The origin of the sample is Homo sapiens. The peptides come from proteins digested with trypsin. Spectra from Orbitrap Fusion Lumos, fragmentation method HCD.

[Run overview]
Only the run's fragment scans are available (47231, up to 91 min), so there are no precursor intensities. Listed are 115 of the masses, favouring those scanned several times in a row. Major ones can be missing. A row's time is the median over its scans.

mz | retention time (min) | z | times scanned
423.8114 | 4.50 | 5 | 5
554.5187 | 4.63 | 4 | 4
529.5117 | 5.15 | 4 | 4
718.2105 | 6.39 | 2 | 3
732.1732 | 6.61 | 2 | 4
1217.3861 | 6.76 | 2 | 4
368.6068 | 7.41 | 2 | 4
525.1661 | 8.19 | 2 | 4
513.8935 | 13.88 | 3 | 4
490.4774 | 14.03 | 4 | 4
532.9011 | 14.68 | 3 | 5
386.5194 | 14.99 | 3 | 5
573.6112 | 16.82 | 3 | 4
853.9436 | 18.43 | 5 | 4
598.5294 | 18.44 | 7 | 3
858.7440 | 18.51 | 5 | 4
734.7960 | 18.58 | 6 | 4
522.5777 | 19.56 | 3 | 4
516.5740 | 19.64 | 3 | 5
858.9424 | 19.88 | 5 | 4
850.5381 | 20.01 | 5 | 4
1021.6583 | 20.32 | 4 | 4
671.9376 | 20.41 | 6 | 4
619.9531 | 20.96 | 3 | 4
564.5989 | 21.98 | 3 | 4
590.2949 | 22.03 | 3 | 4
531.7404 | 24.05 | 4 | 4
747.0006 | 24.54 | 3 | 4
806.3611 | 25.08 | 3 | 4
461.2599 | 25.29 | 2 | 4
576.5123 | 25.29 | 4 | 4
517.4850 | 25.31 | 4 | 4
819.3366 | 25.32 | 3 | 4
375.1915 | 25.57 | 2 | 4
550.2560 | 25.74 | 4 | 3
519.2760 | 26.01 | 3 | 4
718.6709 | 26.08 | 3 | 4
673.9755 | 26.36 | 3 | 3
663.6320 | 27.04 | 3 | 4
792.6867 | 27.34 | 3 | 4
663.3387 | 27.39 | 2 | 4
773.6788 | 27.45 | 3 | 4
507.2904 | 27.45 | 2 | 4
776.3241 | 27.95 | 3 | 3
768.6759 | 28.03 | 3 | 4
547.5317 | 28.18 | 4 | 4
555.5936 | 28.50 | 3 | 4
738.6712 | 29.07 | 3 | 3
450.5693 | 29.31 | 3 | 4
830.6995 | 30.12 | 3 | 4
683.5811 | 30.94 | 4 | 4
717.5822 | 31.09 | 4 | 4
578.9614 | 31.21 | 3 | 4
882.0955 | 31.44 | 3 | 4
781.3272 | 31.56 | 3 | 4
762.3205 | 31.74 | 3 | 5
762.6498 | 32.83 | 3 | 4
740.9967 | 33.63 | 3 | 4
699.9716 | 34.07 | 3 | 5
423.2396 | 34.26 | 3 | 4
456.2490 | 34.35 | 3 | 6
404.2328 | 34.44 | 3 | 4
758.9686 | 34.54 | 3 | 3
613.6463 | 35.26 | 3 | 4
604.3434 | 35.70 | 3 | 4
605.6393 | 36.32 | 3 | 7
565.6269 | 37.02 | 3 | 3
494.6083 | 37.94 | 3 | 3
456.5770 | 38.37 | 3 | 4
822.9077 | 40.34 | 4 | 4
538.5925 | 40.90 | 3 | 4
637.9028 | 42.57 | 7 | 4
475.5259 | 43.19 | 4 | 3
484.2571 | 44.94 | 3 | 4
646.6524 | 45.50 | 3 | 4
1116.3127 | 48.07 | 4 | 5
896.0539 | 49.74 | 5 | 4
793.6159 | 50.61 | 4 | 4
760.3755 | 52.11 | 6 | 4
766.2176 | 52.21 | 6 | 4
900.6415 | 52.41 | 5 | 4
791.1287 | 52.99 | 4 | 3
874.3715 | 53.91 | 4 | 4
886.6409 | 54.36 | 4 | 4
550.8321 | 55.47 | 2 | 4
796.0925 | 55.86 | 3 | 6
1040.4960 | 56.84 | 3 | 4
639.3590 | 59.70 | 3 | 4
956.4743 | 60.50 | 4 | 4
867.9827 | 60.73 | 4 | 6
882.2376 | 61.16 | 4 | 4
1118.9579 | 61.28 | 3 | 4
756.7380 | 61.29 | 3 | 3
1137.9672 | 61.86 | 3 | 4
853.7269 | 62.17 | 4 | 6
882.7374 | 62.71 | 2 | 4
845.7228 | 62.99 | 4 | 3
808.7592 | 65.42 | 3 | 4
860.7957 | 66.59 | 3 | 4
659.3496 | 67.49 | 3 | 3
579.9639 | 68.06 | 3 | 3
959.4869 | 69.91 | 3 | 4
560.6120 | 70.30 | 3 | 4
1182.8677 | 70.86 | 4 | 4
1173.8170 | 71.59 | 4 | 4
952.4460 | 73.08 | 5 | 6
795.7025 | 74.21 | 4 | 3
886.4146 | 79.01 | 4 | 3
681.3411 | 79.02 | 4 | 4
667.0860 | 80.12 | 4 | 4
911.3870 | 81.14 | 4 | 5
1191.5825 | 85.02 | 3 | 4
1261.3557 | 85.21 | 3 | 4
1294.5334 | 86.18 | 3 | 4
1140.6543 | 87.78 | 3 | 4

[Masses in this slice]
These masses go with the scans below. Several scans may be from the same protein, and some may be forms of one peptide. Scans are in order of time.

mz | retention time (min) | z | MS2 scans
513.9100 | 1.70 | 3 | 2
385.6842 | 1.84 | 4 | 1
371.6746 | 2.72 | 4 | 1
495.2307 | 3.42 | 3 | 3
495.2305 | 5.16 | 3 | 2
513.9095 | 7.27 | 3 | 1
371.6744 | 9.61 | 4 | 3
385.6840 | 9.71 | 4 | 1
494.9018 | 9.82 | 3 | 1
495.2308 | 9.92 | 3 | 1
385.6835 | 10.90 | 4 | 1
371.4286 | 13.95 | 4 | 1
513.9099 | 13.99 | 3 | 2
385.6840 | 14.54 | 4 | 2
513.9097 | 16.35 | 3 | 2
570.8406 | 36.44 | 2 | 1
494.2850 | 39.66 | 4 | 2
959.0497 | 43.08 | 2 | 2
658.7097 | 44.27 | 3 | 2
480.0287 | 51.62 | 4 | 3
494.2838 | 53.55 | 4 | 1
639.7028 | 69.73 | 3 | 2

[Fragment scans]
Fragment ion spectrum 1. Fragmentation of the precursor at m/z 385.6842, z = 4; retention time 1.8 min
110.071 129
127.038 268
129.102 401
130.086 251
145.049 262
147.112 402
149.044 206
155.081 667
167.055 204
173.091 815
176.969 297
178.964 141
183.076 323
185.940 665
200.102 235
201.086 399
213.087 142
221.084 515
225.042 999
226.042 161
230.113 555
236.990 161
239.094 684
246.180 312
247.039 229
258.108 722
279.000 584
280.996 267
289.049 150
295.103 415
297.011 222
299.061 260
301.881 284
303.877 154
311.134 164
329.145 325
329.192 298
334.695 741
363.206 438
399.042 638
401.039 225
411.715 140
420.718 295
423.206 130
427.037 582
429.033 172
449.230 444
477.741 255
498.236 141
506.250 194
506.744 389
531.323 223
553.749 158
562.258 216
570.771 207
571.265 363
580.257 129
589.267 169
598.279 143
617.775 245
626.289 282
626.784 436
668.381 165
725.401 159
Explained peaks: y1+ (147.112) | y2+ (246.180) | y4+ (531.323) | y5+ (668.381) | y5++ (334.695) | y6++ (420.718) | y7++ (449.230) | y8++ (506.250) | y9++ (570.771) | b2+ (201.086) | y1-H2O+ (129.102) | y1-NH3+ (130.086) | y6-H2O++ (411.715) | y9-NH3++ (562.258) | y10-NH3++ (626.289) | b2-H2O+ (183.076) | a2+ (173.091) | EAQ-H2O internal (311.134) | EAQ internal (329.145) | HRE internal (423.206) | imm H (110.071)
Proposed peptide: AEAQENGD[Carbamidomethyl]HREVK - 35%; or AEAQENGDH[Carbamidomethyl]REVK - 35%
Localization is not certain.

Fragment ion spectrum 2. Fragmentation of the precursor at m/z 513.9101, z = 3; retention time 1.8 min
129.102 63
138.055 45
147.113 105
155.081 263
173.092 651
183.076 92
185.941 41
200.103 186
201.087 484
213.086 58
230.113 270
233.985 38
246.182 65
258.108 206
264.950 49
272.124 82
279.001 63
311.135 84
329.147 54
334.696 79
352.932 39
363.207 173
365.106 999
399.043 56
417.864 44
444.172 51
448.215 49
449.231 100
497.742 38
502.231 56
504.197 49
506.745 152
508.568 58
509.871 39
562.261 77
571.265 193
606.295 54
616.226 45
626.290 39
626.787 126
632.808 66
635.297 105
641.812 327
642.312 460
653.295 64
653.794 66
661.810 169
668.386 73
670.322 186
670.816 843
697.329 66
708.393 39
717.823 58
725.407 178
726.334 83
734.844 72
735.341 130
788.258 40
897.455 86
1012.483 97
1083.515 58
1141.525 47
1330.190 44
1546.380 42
Explained peaks: y1+ (147.113) | y2+ (246.182) | y5+ (725.407) | y5++ (363.207) | y7+ (897.455) | y7++ (449.231) | y11++ (670.322) | y12++ (734.844) | b2+ (201.087) | b3+ (272.124) | y1-H2O+ (129.102) | y8-NH3++ (497.742) | y9-NH3++ (562.261) | y10-NH3++ (626.290) | y11-NH3++ (661.810) | y12-NH3++ (726.334) | b2-H2O+ (183.076) | a2+ (173.092) | EAQ-H2O internal (311.135) | EAQ internal (329.147)
Proposed peptide: AEAQENGDH[Carbamidomethyl]REVK - 40%; or AEAQENGDHRE[Carbamidomethyl]VK - 25%
Localization is not certain.

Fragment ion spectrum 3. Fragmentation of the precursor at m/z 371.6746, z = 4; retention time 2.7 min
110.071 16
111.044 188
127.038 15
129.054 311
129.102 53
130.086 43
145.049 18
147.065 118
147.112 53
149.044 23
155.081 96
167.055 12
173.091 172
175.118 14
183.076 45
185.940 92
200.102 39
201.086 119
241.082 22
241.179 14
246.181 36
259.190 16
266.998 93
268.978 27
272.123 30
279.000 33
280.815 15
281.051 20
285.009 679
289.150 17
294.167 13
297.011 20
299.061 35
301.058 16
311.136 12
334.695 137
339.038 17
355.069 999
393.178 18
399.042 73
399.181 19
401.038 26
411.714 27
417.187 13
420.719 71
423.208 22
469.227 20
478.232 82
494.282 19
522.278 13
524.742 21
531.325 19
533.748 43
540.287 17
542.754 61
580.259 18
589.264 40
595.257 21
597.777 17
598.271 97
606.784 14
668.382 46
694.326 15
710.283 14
Explained peaks: y1+ (147.112) | y2+ (246.181) | y4+ (531.325) | y5+ (668.382) | y5++ (334.695) | y7++ (420.719) | y7+++ (280.815) | y8++ (478.232) | y9++ (542.754) | y10++ (606.784) | b2+ (201.086) | b3+ (272.123) | y1-H2O+ (129.102) | y1-NH3+ (130.086) | y7-H2O++ (411.714) | y8-H2O++ (469.227) | y9-H2O++ (533.748) | y10-H2O++ (597.777) | y10-NH3++ (598.271) | b2-H2O+ (183.076) | a2+ (173.091) | HRE internal (423.208) | HREV internal (522.278) | imm H (110.071)
Proposed peptide: AEAQEN[Deamidated]GDHREVK - 99%

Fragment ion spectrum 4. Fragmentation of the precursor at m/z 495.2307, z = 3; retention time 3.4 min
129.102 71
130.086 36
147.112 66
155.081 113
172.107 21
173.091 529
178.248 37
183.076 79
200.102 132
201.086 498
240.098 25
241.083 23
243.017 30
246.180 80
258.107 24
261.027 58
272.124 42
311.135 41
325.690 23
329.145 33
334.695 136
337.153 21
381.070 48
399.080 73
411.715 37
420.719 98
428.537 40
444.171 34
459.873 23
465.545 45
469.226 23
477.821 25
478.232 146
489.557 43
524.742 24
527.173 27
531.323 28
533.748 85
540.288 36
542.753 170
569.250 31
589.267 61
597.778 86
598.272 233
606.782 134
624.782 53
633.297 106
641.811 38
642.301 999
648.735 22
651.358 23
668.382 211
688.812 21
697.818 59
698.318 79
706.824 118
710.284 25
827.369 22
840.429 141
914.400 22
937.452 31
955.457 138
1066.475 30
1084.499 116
Same neutral mass as scan 3, in a different charge state. Shared peaks include that scan's y2+, y4+, y5+, y5++, y7++, y8++, y9++ and y10++.
Explained peaks: y1+ (147.112) | y2+ (246.180) | y4+ (531.323) | y5+ (668.382) | y5++ (334.695) | y7+ (840.429) | y7++ (420.719) | y8+ (955.457) | y8++ (478.232) | y9+ (1084.499) | y9++ (542.753) | y10++ (606.782) | y11++ (642.301) | y11+++ (428.537) | y12++ (706.824) | b2+ (201.086) | b3+ (272.124) | y1-H2O+ (129.102) | y1-NH3+ (130.086) | y5-NH3+ (651.358) | y5-H2O++ (325.690) | y7-H2O++ (411.715) | y8-H2O+ (937.452) | y8-H2O++ (469.226) | y9-H2O++ (533.748) | y10-H2O++ (597.778) | y10-NH3++ (598.272) | y11-H2O++ (633.297) | y12-H2O++ (697.818) | b2-H2O+ (183.076) | a2+ (173.091) | p-NH3+++ (489.557) | AQ-CO internal (172.107) | AQ internal (200.102) | QE-H2O internal (240.098) | QE internal (258.107) | EAQ-H2O internal (311.135) | EAQ internal (329.145) | AQEN[Deamidated] internal (444.171) | y12-H2O++ M+1 (698.318)
Proposed peptide: AEAQEN[Deamidated]GDHREVK - 99%

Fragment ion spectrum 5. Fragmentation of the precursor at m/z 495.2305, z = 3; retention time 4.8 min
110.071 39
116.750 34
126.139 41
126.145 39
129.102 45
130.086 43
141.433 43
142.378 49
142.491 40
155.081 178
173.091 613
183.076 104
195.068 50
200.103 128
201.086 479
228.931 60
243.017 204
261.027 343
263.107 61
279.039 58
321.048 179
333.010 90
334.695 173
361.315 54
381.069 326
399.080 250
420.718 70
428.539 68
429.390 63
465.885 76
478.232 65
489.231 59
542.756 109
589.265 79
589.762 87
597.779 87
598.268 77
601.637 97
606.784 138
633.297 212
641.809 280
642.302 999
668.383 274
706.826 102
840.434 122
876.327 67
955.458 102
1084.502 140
Same neutral mass as scan 3, in a different charge state, but 2 min later. The peaks in common include that scan's b2+, y5+, y5++, y7++, y8++, y9++ and y10++.
Explained peaks: y5+ (668.383) | y5++ (334.695) | y7+ (840.434) | y7++ (420.718) | y8+ (955.458) | y8++ (478.232) | y9+ (1084.502) | y9++ (542.756) | y10++ (606.784) | y11++ (642.302) | y11+++ (428.539) | y12++ (706.826) | b2+ (201.086) | y1-H2O+ (129.102) | y1-NH3+ (130.086) | y10-H2O++ (597.779) | y10-NH3++ (598.268) | y11-H2O++ (633.297) | b2-H2O+ (183.076) | a2+ (173.091) | p-H2O+++ (489.231) | AQ internal (200.103) | imm H (110.071)
Proposed peptide: AEAQEN[Deamidated]GDHREVK - 99%

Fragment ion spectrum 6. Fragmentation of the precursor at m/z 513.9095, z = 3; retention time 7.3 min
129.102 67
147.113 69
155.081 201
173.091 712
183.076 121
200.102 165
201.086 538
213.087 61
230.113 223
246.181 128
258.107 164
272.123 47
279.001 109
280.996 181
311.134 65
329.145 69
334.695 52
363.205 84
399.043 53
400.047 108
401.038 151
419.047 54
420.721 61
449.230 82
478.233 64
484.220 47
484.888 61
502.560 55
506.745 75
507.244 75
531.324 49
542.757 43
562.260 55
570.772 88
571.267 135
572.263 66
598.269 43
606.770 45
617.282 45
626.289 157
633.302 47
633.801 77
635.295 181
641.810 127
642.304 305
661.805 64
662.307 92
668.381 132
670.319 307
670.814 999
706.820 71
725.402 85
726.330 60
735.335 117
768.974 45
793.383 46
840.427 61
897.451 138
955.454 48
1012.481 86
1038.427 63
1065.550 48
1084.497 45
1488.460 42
Compared with scan 4, the neutral mass is about 56.04 Da heavier. The peaks in common include that scan's b2+, b3+, y1+, y2+, y4+, y5+ and y5++. Moved by the same mass, divided by the ion's charge: that scan's y9++ to 570.772, y11++ to 670.319.
Explained peaks: y1+ (147.113) | y2+ (246.181) | y4+ (531.324) | y5+ (668.381) | y5++ (334.695) | y6+ (840.427) | y6++ (420.721) | y7+ (897.451) | y7++ (449.230) | y9++ (570.772) | y11++ (670.319) | b2+ (201.086) | b3+ (272.123) | y1-H2O+ (129.102) | y9-NH3++ (562.260) | y10-NH3++ (626.289) | y11-NH3++ (661.805) | y12-NH3++ (726.330) | b2-H2O+ (183.076) | a2+ (173.091) | EAQ-H2O internal (311.134) | EAQ internal (329.145) | y11-NH3++ M+1 (662.307)
Proposed peptide: AEAQENGD[Carbamidomethyl]HREVK - 50%; or AEAQENGDH[Carbamidomethyl]REVK - 20%
Localization is not certain.

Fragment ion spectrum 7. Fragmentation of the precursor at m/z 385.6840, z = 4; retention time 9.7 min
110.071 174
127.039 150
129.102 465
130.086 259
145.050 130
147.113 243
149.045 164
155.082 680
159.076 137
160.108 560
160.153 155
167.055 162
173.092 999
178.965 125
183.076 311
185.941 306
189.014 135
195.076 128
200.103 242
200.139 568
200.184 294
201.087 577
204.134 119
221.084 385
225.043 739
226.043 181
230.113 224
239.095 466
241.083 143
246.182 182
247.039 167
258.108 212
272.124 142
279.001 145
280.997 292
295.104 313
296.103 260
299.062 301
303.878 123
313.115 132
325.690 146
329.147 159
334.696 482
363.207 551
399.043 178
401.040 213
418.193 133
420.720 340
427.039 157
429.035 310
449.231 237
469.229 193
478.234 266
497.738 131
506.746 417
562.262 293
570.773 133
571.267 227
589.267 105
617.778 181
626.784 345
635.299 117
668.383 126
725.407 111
Explained peaks: y1+ (147.113) | y2+ (246.182) | y5+ (725.407) | y5++ (363.207) | y6++ (420.720) | y7++ (449.231) | y9++ (570.773) | b2+ (201.087) | b3+ (272.124) | y1-H2O+ (129.102) | y1-NH3+ (130.086) | y8-NH3++ (497.738) | y9-NH3++ (562.262) | b2-H2O+ (183.076) | a2+ (173.092) | EAQ internal (329.147) | imm H (110.071)
Proposed peptide: AEAQENGDH[Carbamidomethyl]REVK - 35%; or AEAQENGDHRE[Carbamidomethyl]VK - 25%; or AEAQENGD[Carbamidomethyl]HREVK - 10%
Localization is not certain.

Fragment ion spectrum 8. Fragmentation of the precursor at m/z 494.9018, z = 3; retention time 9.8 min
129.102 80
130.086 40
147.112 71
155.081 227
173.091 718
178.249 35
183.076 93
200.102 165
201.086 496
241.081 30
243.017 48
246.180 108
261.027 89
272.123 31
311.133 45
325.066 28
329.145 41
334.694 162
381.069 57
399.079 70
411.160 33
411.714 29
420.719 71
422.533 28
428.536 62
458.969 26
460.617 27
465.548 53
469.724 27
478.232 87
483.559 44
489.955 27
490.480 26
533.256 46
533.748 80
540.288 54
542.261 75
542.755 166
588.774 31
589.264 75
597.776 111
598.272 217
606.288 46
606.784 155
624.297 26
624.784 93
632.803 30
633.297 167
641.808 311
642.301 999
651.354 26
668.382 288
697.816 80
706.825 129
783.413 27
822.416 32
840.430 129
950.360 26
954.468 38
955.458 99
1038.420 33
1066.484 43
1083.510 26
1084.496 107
Relative to scan 3, the neutral mass is about 0.99 Da lighter. Recurring here: scan 3's b2+, b3+, y1+, y2+, y5+, y5++ and y7++. Shifted by that mass, divided by the ion's charge: that scan's y9++ to 542.261, y10++ to 606.288.
Explained peaks: y1+ (147.112) | y2+ (246.180) | y5+ (668.382) | y5++ (334.694) | y6+ (783.413) | y7+ (840.430) | y7++ (420.719) | y8+ (954.468) | y9+ (1083.510) | y9++ (542.261) | y10++ (606.288) | y11++ (641.808) | b2+ (201.086) | b3+ (272.123) | y1-H2O+ (129.102) | y1-NH3+ (130.086) | y5-NH3+ (651.354) | y7-H2O+ (822.416) | y7-H2O++ (411.714) | y9-NH3+ (1066.484) | y9-H2O++ (533.256) | y9-NH3++ (533.748) | y10-NH3++ (597.776) | y11-H2O++ (632.803) | y11-NH3++ (633.297) | y12-NH3++ (697.816) | b2-H2O+ (183.076) | a2+ (173.091) | AQ internal (200.102) | EAQ-H2O internal (311.133) | EAQ internal (329.145)
Proposed peptide: AEAQENGDHREVK - 99%

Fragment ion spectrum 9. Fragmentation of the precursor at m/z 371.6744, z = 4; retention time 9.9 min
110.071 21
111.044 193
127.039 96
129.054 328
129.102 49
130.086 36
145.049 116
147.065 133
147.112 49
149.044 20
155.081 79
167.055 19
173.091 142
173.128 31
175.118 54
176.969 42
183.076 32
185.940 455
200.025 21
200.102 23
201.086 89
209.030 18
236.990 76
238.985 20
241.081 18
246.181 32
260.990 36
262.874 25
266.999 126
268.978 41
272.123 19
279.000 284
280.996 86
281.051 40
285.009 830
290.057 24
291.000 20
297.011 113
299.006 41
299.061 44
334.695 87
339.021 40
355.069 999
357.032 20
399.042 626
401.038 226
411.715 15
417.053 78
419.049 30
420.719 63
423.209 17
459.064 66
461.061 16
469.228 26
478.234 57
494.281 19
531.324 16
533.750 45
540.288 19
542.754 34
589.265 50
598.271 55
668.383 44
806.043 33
The same precursor as scan 3, but 7 min later. The peaks in common include that scan's y1+, y2+, y4+, y5+, y5++, y7++, y8++ and y9++.
Explained peaks: y1+ (147.112) | y2+ (246.181) | y4+ (531.324) | y5+ (668.383) | y5++ (334.695) | y7++ (420.719) | y8++ (478.234) | y9++ (542.754) | b2+ (201.086) | b3+ (272.123) | y1-H2O+ (129.102) | y1-NH3+ (130.086) | y7-H2O++ (411.715) | y8-H2O++ (469.228) | y9-H2O++ (533.750) | y10-NH3++ (598.271) | b2-H2O+ (183.076) | a2+ (173.091) | imm H (110.071)
Proposed peptide: AEAQEN[Deamidated]GDHREVK - 90%

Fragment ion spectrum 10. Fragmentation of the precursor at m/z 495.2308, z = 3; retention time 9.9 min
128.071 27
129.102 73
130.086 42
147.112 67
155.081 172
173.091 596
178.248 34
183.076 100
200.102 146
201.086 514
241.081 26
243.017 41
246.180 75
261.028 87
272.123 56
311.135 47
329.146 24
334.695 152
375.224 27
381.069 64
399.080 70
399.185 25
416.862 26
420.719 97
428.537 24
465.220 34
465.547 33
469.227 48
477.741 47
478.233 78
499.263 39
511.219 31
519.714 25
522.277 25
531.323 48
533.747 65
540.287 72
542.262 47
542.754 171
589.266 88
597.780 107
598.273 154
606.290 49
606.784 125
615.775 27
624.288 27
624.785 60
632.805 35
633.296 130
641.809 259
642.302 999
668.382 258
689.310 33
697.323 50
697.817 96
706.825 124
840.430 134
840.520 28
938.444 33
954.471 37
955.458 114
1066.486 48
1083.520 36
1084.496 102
The same precursor as scan 4, but 7 min later. The peaks in common include that scan's y8+, y8++, y9+, y9++, y10++, y11++, y11+++ and y12++.
Explained peaks: y1+ (147.112) | y2+ (246.180) | y3+ (375.224) | y4+ (531.323) | y5+ (668.382) | y5++ (334.695) | y7+ (840.430) | y7++ (420.719) | y8+ (955.458) | y8++ (478.233) | y9+ (1084.496) | y9++ (542.754) | y10++ (606.784) | y11++ (642.302) | y11+++ (428.537) | y12++ (706.825) | b2+ (201.086) | b3+ (272.123) | y1-H2O+ (129.102) | y1-NH3+ (130.086) | y8-H2O++ (469.227) | y9-H2O+ (1066.486) | y9-H2O++ (533.747) | y10-H2O++ (597.780) | y10-NH3++ (598.273) | y11-H2O++ (633.296) | y12-H2O++ (697.817) | b2-H2O+ (183.076) | b5-H2O+ (511.219) | a2+ (173.091) | AQ internal (200.102) | EAQ-H2O internal (311.135) | EAQ internal (329.146) | HREV internal (522.277)
Proposed peptide: AEAQEN[Deamidated]GDHREVK - 99%

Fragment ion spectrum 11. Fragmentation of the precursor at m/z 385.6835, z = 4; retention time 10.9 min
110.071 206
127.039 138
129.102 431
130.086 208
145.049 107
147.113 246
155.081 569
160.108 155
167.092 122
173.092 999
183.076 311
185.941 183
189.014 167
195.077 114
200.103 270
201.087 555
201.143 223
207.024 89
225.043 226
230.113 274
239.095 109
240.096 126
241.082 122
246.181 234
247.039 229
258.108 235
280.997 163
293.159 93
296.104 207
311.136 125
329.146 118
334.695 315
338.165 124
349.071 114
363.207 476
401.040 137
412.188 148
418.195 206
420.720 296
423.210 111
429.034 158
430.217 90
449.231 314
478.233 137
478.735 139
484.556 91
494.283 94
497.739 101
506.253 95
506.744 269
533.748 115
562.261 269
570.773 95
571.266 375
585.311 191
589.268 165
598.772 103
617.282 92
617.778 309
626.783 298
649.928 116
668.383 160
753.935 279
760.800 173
Explained peaks: y1+ (147.113) | y2+ (246.181) | y5+ (668.383) | y5++ (334.695) | y6++ (420.720) | y7++ (449.231) | y8++ (506.253) | y9++ (570.773) | b2+ (201.087) | y1-H2O+ (129.102) | y1-NH3+ (130.086) | y8-NH3++ (497.739) | y9-NH3++ (562.261) | b2-H2O+ (183.076) | a2+ (173.092) | EAQ-H2O internal (311.136) | EAQ internal (329.146) | HRE internal (423.210) | imm H (110.071)
Proposed peptide: AEAQENGD[Carbamidomethyl]HREVK - 50%; or AEAQENGDH[Carbamidomethyl]REVK - 15%; or AEAQENGDHRE[Carbamidomethyl]VK - 10%
Localization is not certain.

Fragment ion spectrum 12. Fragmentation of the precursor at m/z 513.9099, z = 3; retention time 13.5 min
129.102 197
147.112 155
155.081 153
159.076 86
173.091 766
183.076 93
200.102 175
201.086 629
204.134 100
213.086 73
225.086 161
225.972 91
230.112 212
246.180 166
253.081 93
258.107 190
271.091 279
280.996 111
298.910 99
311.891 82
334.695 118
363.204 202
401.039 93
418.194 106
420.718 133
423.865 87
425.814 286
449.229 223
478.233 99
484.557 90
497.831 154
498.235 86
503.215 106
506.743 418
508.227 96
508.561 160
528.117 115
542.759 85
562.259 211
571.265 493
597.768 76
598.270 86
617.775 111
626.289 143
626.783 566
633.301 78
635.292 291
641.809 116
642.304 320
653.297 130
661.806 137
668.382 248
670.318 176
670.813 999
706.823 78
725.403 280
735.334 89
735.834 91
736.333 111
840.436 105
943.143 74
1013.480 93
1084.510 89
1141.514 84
Explained peaks: y1+ (147.112) | y2+ (246.180) | y5+ (725.403) | y5++ (363.204) | y6+ (840.436) | y6++ (420.718) | y7++ (449.229) | y11++ (670.318) | b2+ (201.086) | y1-H2O+ (129.102) | y9-NH3++ (562.259) | y10-NH3++ (626.289) | y11-NH3++ (661.806) | b2-H2O+ (183.076) | a2+ (173.091) | p-NH3+++ (508.227) | p-NH3+++ M+1 (508.561)
Proposed peptide: AEAQENGDH[Carbamidomethyl]REVK - 35%; or AEAQENGDHRE[Carbamidomethyl]VK - 25%; or AEAQENGD[Carbamidomethyl]HREVK - 15%
Localization is not certain.

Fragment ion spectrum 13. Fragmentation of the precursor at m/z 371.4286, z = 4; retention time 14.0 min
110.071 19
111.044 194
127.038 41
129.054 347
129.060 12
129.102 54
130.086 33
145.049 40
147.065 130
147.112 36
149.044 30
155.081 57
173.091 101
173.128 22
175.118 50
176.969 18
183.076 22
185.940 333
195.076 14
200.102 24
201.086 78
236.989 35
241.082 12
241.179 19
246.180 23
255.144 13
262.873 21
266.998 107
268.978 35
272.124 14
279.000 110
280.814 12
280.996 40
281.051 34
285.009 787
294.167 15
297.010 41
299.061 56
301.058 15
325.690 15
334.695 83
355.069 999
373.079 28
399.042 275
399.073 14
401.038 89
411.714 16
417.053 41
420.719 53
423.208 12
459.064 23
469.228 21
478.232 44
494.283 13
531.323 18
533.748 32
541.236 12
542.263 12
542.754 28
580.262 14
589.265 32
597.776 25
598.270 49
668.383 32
Same neutral mass as scan 8, in a different charge state, but 4 min later. The peaks in common include that scan's b2+, b3+, y1+, y2+, y5+, y5++, y7++ and y9++.
Explained peaks: y1+ (147.112) | y2+ (246.180) | y4+ (531.323) | y5+ (668.383) | y5++ (334.695) | y7++ (420.719) | y7+++ (280.814) | y9++ (542.263) | b2+ (201.086) | b3+ (272.124) | y1-H2O+ (129.102) | y1-NH3+ (130.086) | y5-H2O++ (325.690) | y7-H2O++ (411.714) | y8-NH3++ (469.228) | y9-NH3++ (533.748) | y10-NH3++ (597.776) | b2-H2O+ (183.076) | a2+ (173.091) | imm H (110.071)
Proposed peptide: AEAQENGDHREVK - 90%

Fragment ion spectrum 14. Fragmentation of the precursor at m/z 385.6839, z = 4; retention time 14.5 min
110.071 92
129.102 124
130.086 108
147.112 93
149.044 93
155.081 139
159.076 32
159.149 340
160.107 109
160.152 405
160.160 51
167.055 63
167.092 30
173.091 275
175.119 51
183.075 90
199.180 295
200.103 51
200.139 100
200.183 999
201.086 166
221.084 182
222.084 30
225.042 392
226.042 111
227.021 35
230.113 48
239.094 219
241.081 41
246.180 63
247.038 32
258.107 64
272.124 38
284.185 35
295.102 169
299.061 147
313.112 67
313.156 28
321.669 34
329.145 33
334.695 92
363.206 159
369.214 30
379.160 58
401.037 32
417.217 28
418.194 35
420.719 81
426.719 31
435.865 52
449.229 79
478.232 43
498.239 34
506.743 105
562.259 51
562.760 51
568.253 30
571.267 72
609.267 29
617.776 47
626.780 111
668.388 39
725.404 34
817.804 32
Explained peaks: y1+ (147.112) | y2+ (246.180) | y5+ (725.404) | y5++ (363.206) | y6++ (420.719) | y7++ (449.229) | b2+ (201.086) | b3+ (272.124) | y1-H2O+ (129.102) | y1-NH3+ (130.086) | y9-NH3++ (562.259) | b2-H2O+ (183.075) | a2+ (173.091) | imm H (110.071) | y9-NH3++ M+1 (562.760)
Proposed peptide: AEAQENGDH[Carbamidomethyl]REVK - 35%; or AEAQENGDHRE[Carbamidomethyl]VK - 25%; or AEAQENGD[Carbamidomethyl]HREVK - 5%
Localization is not certain.

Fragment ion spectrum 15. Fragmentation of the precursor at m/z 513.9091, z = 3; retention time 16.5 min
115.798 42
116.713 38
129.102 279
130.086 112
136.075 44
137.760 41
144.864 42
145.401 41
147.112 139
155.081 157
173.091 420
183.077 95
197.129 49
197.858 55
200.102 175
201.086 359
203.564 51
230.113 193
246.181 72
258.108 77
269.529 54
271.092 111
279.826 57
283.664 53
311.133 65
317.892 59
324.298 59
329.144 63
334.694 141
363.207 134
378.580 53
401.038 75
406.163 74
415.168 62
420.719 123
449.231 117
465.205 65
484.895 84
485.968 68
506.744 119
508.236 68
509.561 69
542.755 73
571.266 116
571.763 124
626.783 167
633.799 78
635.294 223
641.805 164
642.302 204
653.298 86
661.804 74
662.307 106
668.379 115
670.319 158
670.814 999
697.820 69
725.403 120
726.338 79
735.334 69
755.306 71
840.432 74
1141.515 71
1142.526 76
Explained peaks: y1+ (147.112) | y2+ (246.181) | y5+ (725.403) | y5++ (363.207) | y6+ (840.432) | y6++ (420.719) | y7++ (449.231) | y11++ (670.319) | b2+ (201.086) | y1-H2O+ (129.102) | y1-NH3+ (130.086) | y11-NH3++ (661.804) | b2-H2O+ (183.077) | a2+ (173.091) | p-NH3+++ (508.236) | EAQ-H2O internal (311.133) | EAQ internal (329.144) | y11-NH3++ M+1 (662.307)
Proposed peptide: AEAQENGDH[Carbamidomethyl]REVK - 30%; or AEAQENGDHRE[Carbamidomethyl]VK - 20%; or AEAQENGD[Carbamidomethyl]HREVK - 5%; or [Carbamidomethyl]-AEAQENGDHREVK - 5%
Localization is not certain.

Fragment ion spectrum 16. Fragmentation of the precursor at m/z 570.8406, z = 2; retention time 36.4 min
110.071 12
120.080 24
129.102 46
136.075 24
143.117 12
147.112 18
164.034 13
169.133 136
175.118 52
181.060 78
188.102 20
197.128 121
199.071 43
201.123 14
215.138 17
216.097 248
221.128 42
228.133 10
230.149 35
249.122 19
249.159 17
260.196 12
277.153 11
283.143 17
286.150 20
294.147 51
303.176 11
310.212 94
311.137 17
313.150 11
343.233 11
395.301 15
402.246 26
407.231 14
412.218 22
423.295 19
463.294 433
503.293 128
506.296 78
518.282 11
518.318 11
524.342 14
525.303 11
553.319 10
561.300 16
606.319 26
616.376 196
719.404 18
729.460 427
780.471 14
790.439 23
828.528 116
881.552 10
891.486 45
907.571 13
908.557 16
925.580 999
Explained peaks: y1+ (175.118) | y2+ (303.176) | y3+ (402.246) | y4+ (503.293) | y5+ (616.376) | y6+ (729.460) | y7+ (828.528) | y8+ (925.580) | y8++ (463.294) | b2+ (216.097) | b3+ (313.150) | b4+ (412.218) | b5+ (525.303) | y2-NH3+ (286.150) | y8-H2O+ (907.571) | y8-NH3+ (908.557) | y9-H2O++ (518.318) | b2-NH3+ (199.071) | a2+ (188.102) | PV-CO internal (169.133) | PV internal (197.128) | TV internal (201.123) | IT internal (215.138) | VQ internal (228.133) | PVL internal (310.212) | PVLI internal (423.295) | PVLIT internal (524.342)
Proposed peptide: SQPVLITVQR - 99%

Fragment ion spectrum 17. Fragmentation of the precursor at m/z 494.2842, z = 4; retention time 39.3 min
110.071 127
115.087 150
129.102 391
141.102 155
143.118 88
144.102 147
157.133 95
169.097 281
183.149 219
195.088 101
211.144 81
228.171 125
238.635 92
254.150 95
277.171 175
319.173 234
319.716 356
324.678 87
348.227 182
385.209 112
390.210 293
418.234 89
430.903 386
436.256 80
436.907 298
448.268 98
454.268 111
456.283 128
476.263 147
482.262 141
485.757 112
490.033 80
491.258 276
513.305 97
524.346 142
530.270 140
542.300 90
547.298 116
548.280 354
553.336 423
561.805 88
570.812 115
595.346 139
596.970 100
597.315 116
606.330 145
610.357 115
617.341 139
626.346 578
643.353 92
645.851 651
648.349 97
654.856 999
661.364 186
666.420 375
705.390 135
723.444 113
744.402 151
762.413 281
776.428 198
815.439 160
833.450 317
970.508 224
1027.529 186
Explained peaks: none made
Proposed peptide: none found

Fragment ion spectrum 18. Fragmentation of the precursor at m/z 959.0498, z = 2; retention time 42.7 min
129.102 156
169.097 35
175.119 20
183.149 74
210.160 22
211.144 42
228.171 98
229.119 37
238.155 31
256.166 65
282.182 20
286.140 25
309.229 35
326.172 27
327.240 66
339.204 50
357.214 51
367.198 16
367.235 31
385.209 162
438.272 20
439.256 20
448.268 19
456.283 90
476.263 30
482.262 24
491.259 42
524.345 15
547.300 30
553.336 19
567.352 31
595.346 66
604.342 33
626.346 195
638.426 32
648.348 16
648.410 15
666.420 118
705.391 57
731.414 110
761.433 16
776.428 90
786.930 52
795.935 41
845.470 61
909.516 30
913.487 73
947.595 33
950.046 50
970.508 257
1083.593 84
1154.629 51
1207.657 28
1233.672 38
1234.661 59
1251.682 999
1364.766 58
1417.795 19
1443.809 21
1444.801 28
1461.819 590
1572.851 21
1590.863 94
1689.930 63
Explained peaks: y1+ (175.119) | y5+ (491.259) | y6+ (604.342) | y7+ (705.391) | y8+ (776.428) | y9+ (913.487) | y10+ (970.508) | y11+ (1083.593) | y12+ (1154.629) | y13+ (1251.682) | y13++ (626.346) | y14+ (1364.766) | y15+ (1461.819) | y15++ (731.414) | y16+ (1590.863) | y16++ (795.935) | y17+ (1689.930) | y17++ (845.470) | y18++ (909.516) | b2+ (228.171) | b3+ (327.240) | b4+ (456.283) | b5+ (553.336) | b6+ (666.420) | b9+ (947.595) | y13-H2O+ (1233.672) | y13-NH3+ (1234.661) | y15-H2O+ (1443.809) | y15-NH3+ (1444.801) | y16-H2O+ (1572.851) | y16-H2O++ (786.930) | b2-H2O+ (210.160) | b2-NH3+ (211.144) | b3-H2O+ (309.229) | b4-H2O+ (438.272) | b4-NH3+ (439.256) | b6-H2O+ (648.410) | a6+ (638.426) | p-H2O++ (950.046) | PA internal (169.097) | VE internal (229.119) | IPA internal (282.182) | VEP internal (326.172) | PAIG internal (339.204) | KVE internal (357.214) | PAIGH internal (476.263) | PAIGHA internal (547.300)
Proposed peptide: VKVEPIPAIGHATLGTASR - 99%

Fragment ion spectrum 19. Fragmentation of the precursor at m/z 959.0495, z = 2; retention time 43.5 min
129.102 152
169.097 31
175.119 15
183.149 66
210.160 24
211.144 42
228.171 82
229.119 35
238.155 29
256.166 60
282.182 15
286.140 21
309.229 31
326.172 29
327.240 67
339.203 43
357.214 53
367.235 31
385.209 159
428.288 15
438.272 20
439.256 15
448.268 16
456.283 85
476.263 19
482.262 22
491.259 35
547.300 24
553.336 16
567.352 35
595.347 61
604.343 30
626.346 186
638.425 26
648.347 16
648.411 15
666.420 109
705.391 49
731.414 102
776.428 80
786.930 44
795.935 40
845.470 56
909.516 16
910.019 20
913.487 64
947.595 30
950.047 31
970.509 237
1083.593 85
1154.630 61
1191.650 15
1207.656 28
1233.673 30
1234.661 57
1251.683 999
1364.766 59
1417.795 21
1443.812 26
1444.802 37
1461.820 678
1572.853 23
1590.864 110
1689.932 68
The same precursor as scan 18. Shared peaks include that scan's y14+, y15+, y15++, y16+, y16++, y17+, y17++ and y18++.
Explained peaks: y1+ (175.119) | y5+ (491.259) | y6+ (604.343) | y7+ (705.391) | y8+ (776.428) | y9+ (913.487) | y10+ (970.509) | y11+ (1083.593) | y12+ (1154.630) | y13+ (1251.683) | y13++ (626.346) | y14+ (1364.766) | y15+ (1461.820) | y15++ (731.414) | y16+ (1590.864) | y16++ (795.935) | y17+ (1689.932) | y17++ (845.470) | y18++ (909.516) | b2+ (228.171) | b3+ (327.240) | b4+ (456.283) | b5+ (553.336) | b6+ (666.420) | b9+ (947.595) | y13-H2O+ (1233.673) | y13-NH3+ (1234.661) | y15-H2O+ (1443.812) | y15-NH3+ (1444.802) | y16-H2O+ (1572.853) | y16-H2O++ (786.930) | b2-H2O+ (210.160) | b2-NH3+ (211.144) | b3-H2O+ (309.229) | b4-H2O+ (438.272) | b4-NH3+ (439.256) | b6-H2O+ (648.411) | a4+ (428.288) | a6+ (638.425) | p-H2O++ (950.047) | PA internal (169.097) | VE internal (229.119) | IPA internal (282.182) | VEP internal (326.172) | PAIG internal (339.203) | KVE internal (357.214) | PAIGH internal (476.263) | PAIGHA internal (547.300) | y18++ M+1 (910.019)
Proposed peptide: VKVEPIPAIGHATLGTASR - 99%

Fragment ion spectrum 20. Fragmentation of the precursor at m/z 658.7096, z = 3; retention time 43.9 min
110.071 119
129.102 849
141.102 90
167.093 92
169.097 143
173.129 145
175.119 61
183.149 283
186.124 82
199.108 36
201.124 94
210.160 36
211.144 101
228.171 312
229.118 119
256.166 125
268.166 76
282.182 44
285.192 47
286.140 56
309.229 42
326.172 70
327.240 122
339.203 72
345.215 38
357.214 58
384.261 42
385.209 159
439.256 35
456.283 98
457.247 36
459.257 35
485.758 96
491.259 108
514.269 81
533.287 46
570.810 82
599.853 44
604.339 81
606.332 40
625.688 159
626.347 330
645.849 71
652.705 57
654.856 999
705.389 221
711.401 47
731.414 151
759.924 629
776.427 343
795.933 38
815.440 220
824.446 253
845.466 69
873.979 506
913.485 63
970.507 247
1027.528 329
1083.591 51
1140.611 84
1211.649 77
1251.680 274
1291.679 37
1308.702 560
Explained peaks: none made
Proposed peptide: not identified

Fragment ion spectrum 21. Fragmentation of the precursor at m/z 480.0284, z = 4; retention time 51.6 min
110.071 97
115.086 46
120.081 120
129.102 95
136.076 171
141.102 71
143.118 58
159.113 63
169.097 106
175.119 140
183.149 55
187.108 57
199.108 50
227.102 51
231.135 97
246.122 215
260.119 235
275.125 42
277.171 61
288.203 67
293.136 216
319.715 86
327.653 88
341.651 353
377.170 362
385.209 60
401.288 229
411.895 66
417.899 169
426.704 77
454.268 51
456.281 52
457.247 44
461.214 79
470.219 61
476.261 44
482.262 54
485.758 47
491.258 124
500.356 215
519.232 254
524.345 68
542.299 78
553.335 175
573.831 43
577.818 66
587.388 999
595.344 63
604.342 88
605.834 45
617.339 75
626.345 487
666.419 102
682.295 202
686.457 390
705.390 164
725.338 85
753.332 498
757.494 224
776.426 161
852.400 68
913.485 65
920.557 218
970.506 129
Same neutral mass as scan 19, in a different charge state, but 8 min later. Shared peaks include scan 19's y1+, y5+, y6+, y7+, y8+, y9+, y10+ and y13++.
Explained peaks: y1+ (175.119) | y5+ (491.258) | y6+ (604.342) | y7+ (705.390) | y8+ (776.426) | y9+ (913.485) | y9++ (457.247) | y10+ (970.506) | y10++ (485.758) | y11++ (542.299) | y12++ (577.818) | y13++ (626.345) | y13+++ (417.899) | b4+ (456.281) | b5+ (553.335) | b5++ (277.171) | b6+ (666.419) | y13-H2O++ (617.339) | KVEP internal (454.268) | PAIGH internal (476.261) | imm H (110.071)
Proposed peptide: VKVEPIPAIGHATLGTASR - 99%

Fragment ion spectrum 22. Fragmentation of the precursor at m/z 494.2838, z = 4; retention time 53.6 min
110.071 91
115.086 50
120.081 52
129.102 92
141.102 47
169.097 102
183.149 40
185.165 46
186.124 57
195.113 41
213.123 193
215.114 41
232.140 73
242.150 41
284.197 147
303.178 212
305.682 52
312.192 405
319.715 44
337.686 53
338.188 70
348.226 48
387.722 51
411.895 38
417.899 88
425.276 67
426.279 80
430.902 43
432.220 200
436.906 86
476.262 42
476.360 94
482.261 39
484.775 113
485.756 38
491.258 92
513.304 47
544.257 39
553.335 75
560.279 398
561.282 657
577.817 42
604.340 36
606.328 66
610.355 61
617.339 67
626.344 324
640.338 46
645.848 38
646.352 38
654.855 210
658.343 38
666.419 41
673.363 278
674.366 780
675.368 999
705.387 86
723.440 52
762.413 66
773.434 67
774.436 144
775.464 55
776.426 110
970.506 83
Explained peaks: y5+ (491.258) | y6+ (604.340) | y7+ (705.387) | y8+ (776.426) | y10+ (970.506) | y10++ (485.756) | y12++ (577.817) | y13++ (626.344) | y13+++ (417.899) | b4+ (513.304) | b5+ (610.355) | b5++ (305.682) | b6+ (723.440) | y13-H2O++ (617.339) | y14-NH3++ (674.366) | a1+ (129.102) | AIG internal (242.150) | PAIGH internal (476.262) | imm H (110.071)
Proposed peptide: [Carbamidomethyl]-VKVEPIPAIGHATLGTASR - 35%; or VKVE[Carbamidomethyl]PIPAIGHATLGTASR - 30%; or VK[Carbamidomethyl]VEPIPAIGHATLGTASR - 10%
Localization is not certain.

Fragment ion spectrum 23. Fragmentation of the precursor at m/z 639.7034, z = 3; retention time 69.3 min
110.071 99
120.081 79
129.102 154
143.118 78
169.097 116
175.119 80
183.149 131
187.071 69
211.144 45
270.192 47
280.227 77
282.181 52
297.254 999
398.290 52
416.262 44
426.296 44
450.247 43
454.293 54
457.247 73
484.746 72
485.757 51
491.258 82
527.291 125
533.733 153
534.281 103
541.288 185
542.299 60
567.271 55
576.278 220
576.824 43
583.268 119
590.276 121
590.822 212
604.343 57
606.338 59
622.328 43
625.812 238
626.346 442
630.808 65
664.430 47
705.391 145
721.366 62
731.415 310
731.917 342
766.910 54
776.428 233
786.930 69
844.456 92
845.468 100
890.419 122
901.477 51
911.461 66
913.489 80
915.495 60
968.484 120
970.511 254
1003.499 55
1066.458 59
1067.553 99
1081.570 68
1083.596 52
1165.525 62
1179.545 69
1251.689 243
The same neutral mass as scan 18, at another charge, but 27 min later. The peaks in common include that scan's y8+, y9+, y10+, y11+, y13+, y13++, y15++ and y17++.
Explained peaks: y1+ (175.119) | y5+ (491.258) | y6+ (604.343) | y7+ (705.391) | y8+ (776.428) | y9+ (913.489) | y9++ (457.247) | y10+ (970.511) | y10++ (485.757) | y11+ (1083.596) | y11++ (542.299) | y13+ (1251.689) | y13++ (626.346) | y15++ (731.415) | y17++ (845.468) | y16-H2O++ (786.930) | b2-NH3+ (211.144) | IPA internal (282.181) | imm H (110.071) | y15++ M+1 (731.917)
Proposed peptide: VKVEPIPAIGHATLGTASR - 99%

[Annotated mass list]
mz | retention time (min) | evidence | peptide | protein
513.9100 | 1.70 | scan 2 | AEAQENGDH[Carbamidomethyl]REVK (only a guess) | FOXK2, if the peptide is right
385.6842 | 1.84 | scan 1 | AEAQENGD[Carbamidomethyl]HREVK (only a guess) | FOXK2, if the peptide is right
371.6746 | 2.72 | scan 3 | AEAQEN[Deamidated]GDHREVK | FOXK2
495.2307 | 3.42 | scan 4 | AEAQEN[Deamidated]GDHREVK | FOXK2
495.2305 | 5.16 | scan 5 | AEAQEN[Deamidated]GDHREVK | FOXK2
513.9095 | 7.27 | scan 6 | AEAQENGD[Carbamidomethyl]HREVK (uncertain) | FOXK2, if the peptide is right
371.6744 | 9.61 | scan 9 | AEAQEN[Deamidated]GDHREVK | FOXK2
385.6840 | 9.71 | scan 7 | AEAQENGDH[Carbamidomethyl]REVK (only a guess) | FOXK2, if the peptide is right
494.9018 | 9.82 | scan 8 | AEAQENGDHREVK | FOXK2
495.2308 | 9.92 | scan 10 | AEAQEN[Deamidated]GDHREVK | FOXK2
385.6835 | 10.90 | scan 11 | AEAQENGD[Carbamidomethyl]HREVK (only a guess) | FOXK2, if the peptide is right
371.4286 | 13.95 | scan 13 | AEAQENGDHREVK | FOXK2
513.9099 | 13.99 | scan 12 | AEAQENGDH[Carbamidomethyl]REVK (only a guess) | FOXK2, if the peptide is right
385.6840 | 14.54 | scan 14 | AEAQENGDH[Carbamidomethyl]REVK (only a guess) | FOXK2, if the peptide is right
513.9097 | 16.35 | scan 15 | AEAQENGDH[Carbamidomethyl]REVK (only a guess) | FOXK2, if the peptide is right
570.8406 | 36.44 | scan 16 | SQPVLITVQR | FOXK2
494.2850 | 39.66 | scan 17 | no label | -
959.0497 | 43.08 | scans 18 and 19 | VKVEPIPAIGHATLGTASR | FOXK2
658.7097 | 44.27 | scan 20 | no label | -
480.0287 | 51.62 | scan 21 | VKVEPIPAIGHATLGTASR | FOXK2
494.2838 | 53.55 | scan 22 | [Carbamidomethyl]-VKVEPIPAIGHATLGTASR (only a guess) | FOXK2, if the peptide is right
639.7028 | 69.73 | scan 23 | VKVEPIPAIGHATLGTASR | FOXK2

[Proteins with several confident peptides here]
- Scans 3, 4, 5, 8, 9, 10, 13, 16, 18, 19, 21 and 23: 3 peptides of Forkhead box protein K2 (FOXK2, Q01167). These scans cover residues 432-441 and 513-544 of its 660 residues. Scans 1, 2, 6, 7, 11, 12, 14, 15 and 22 may belong here too.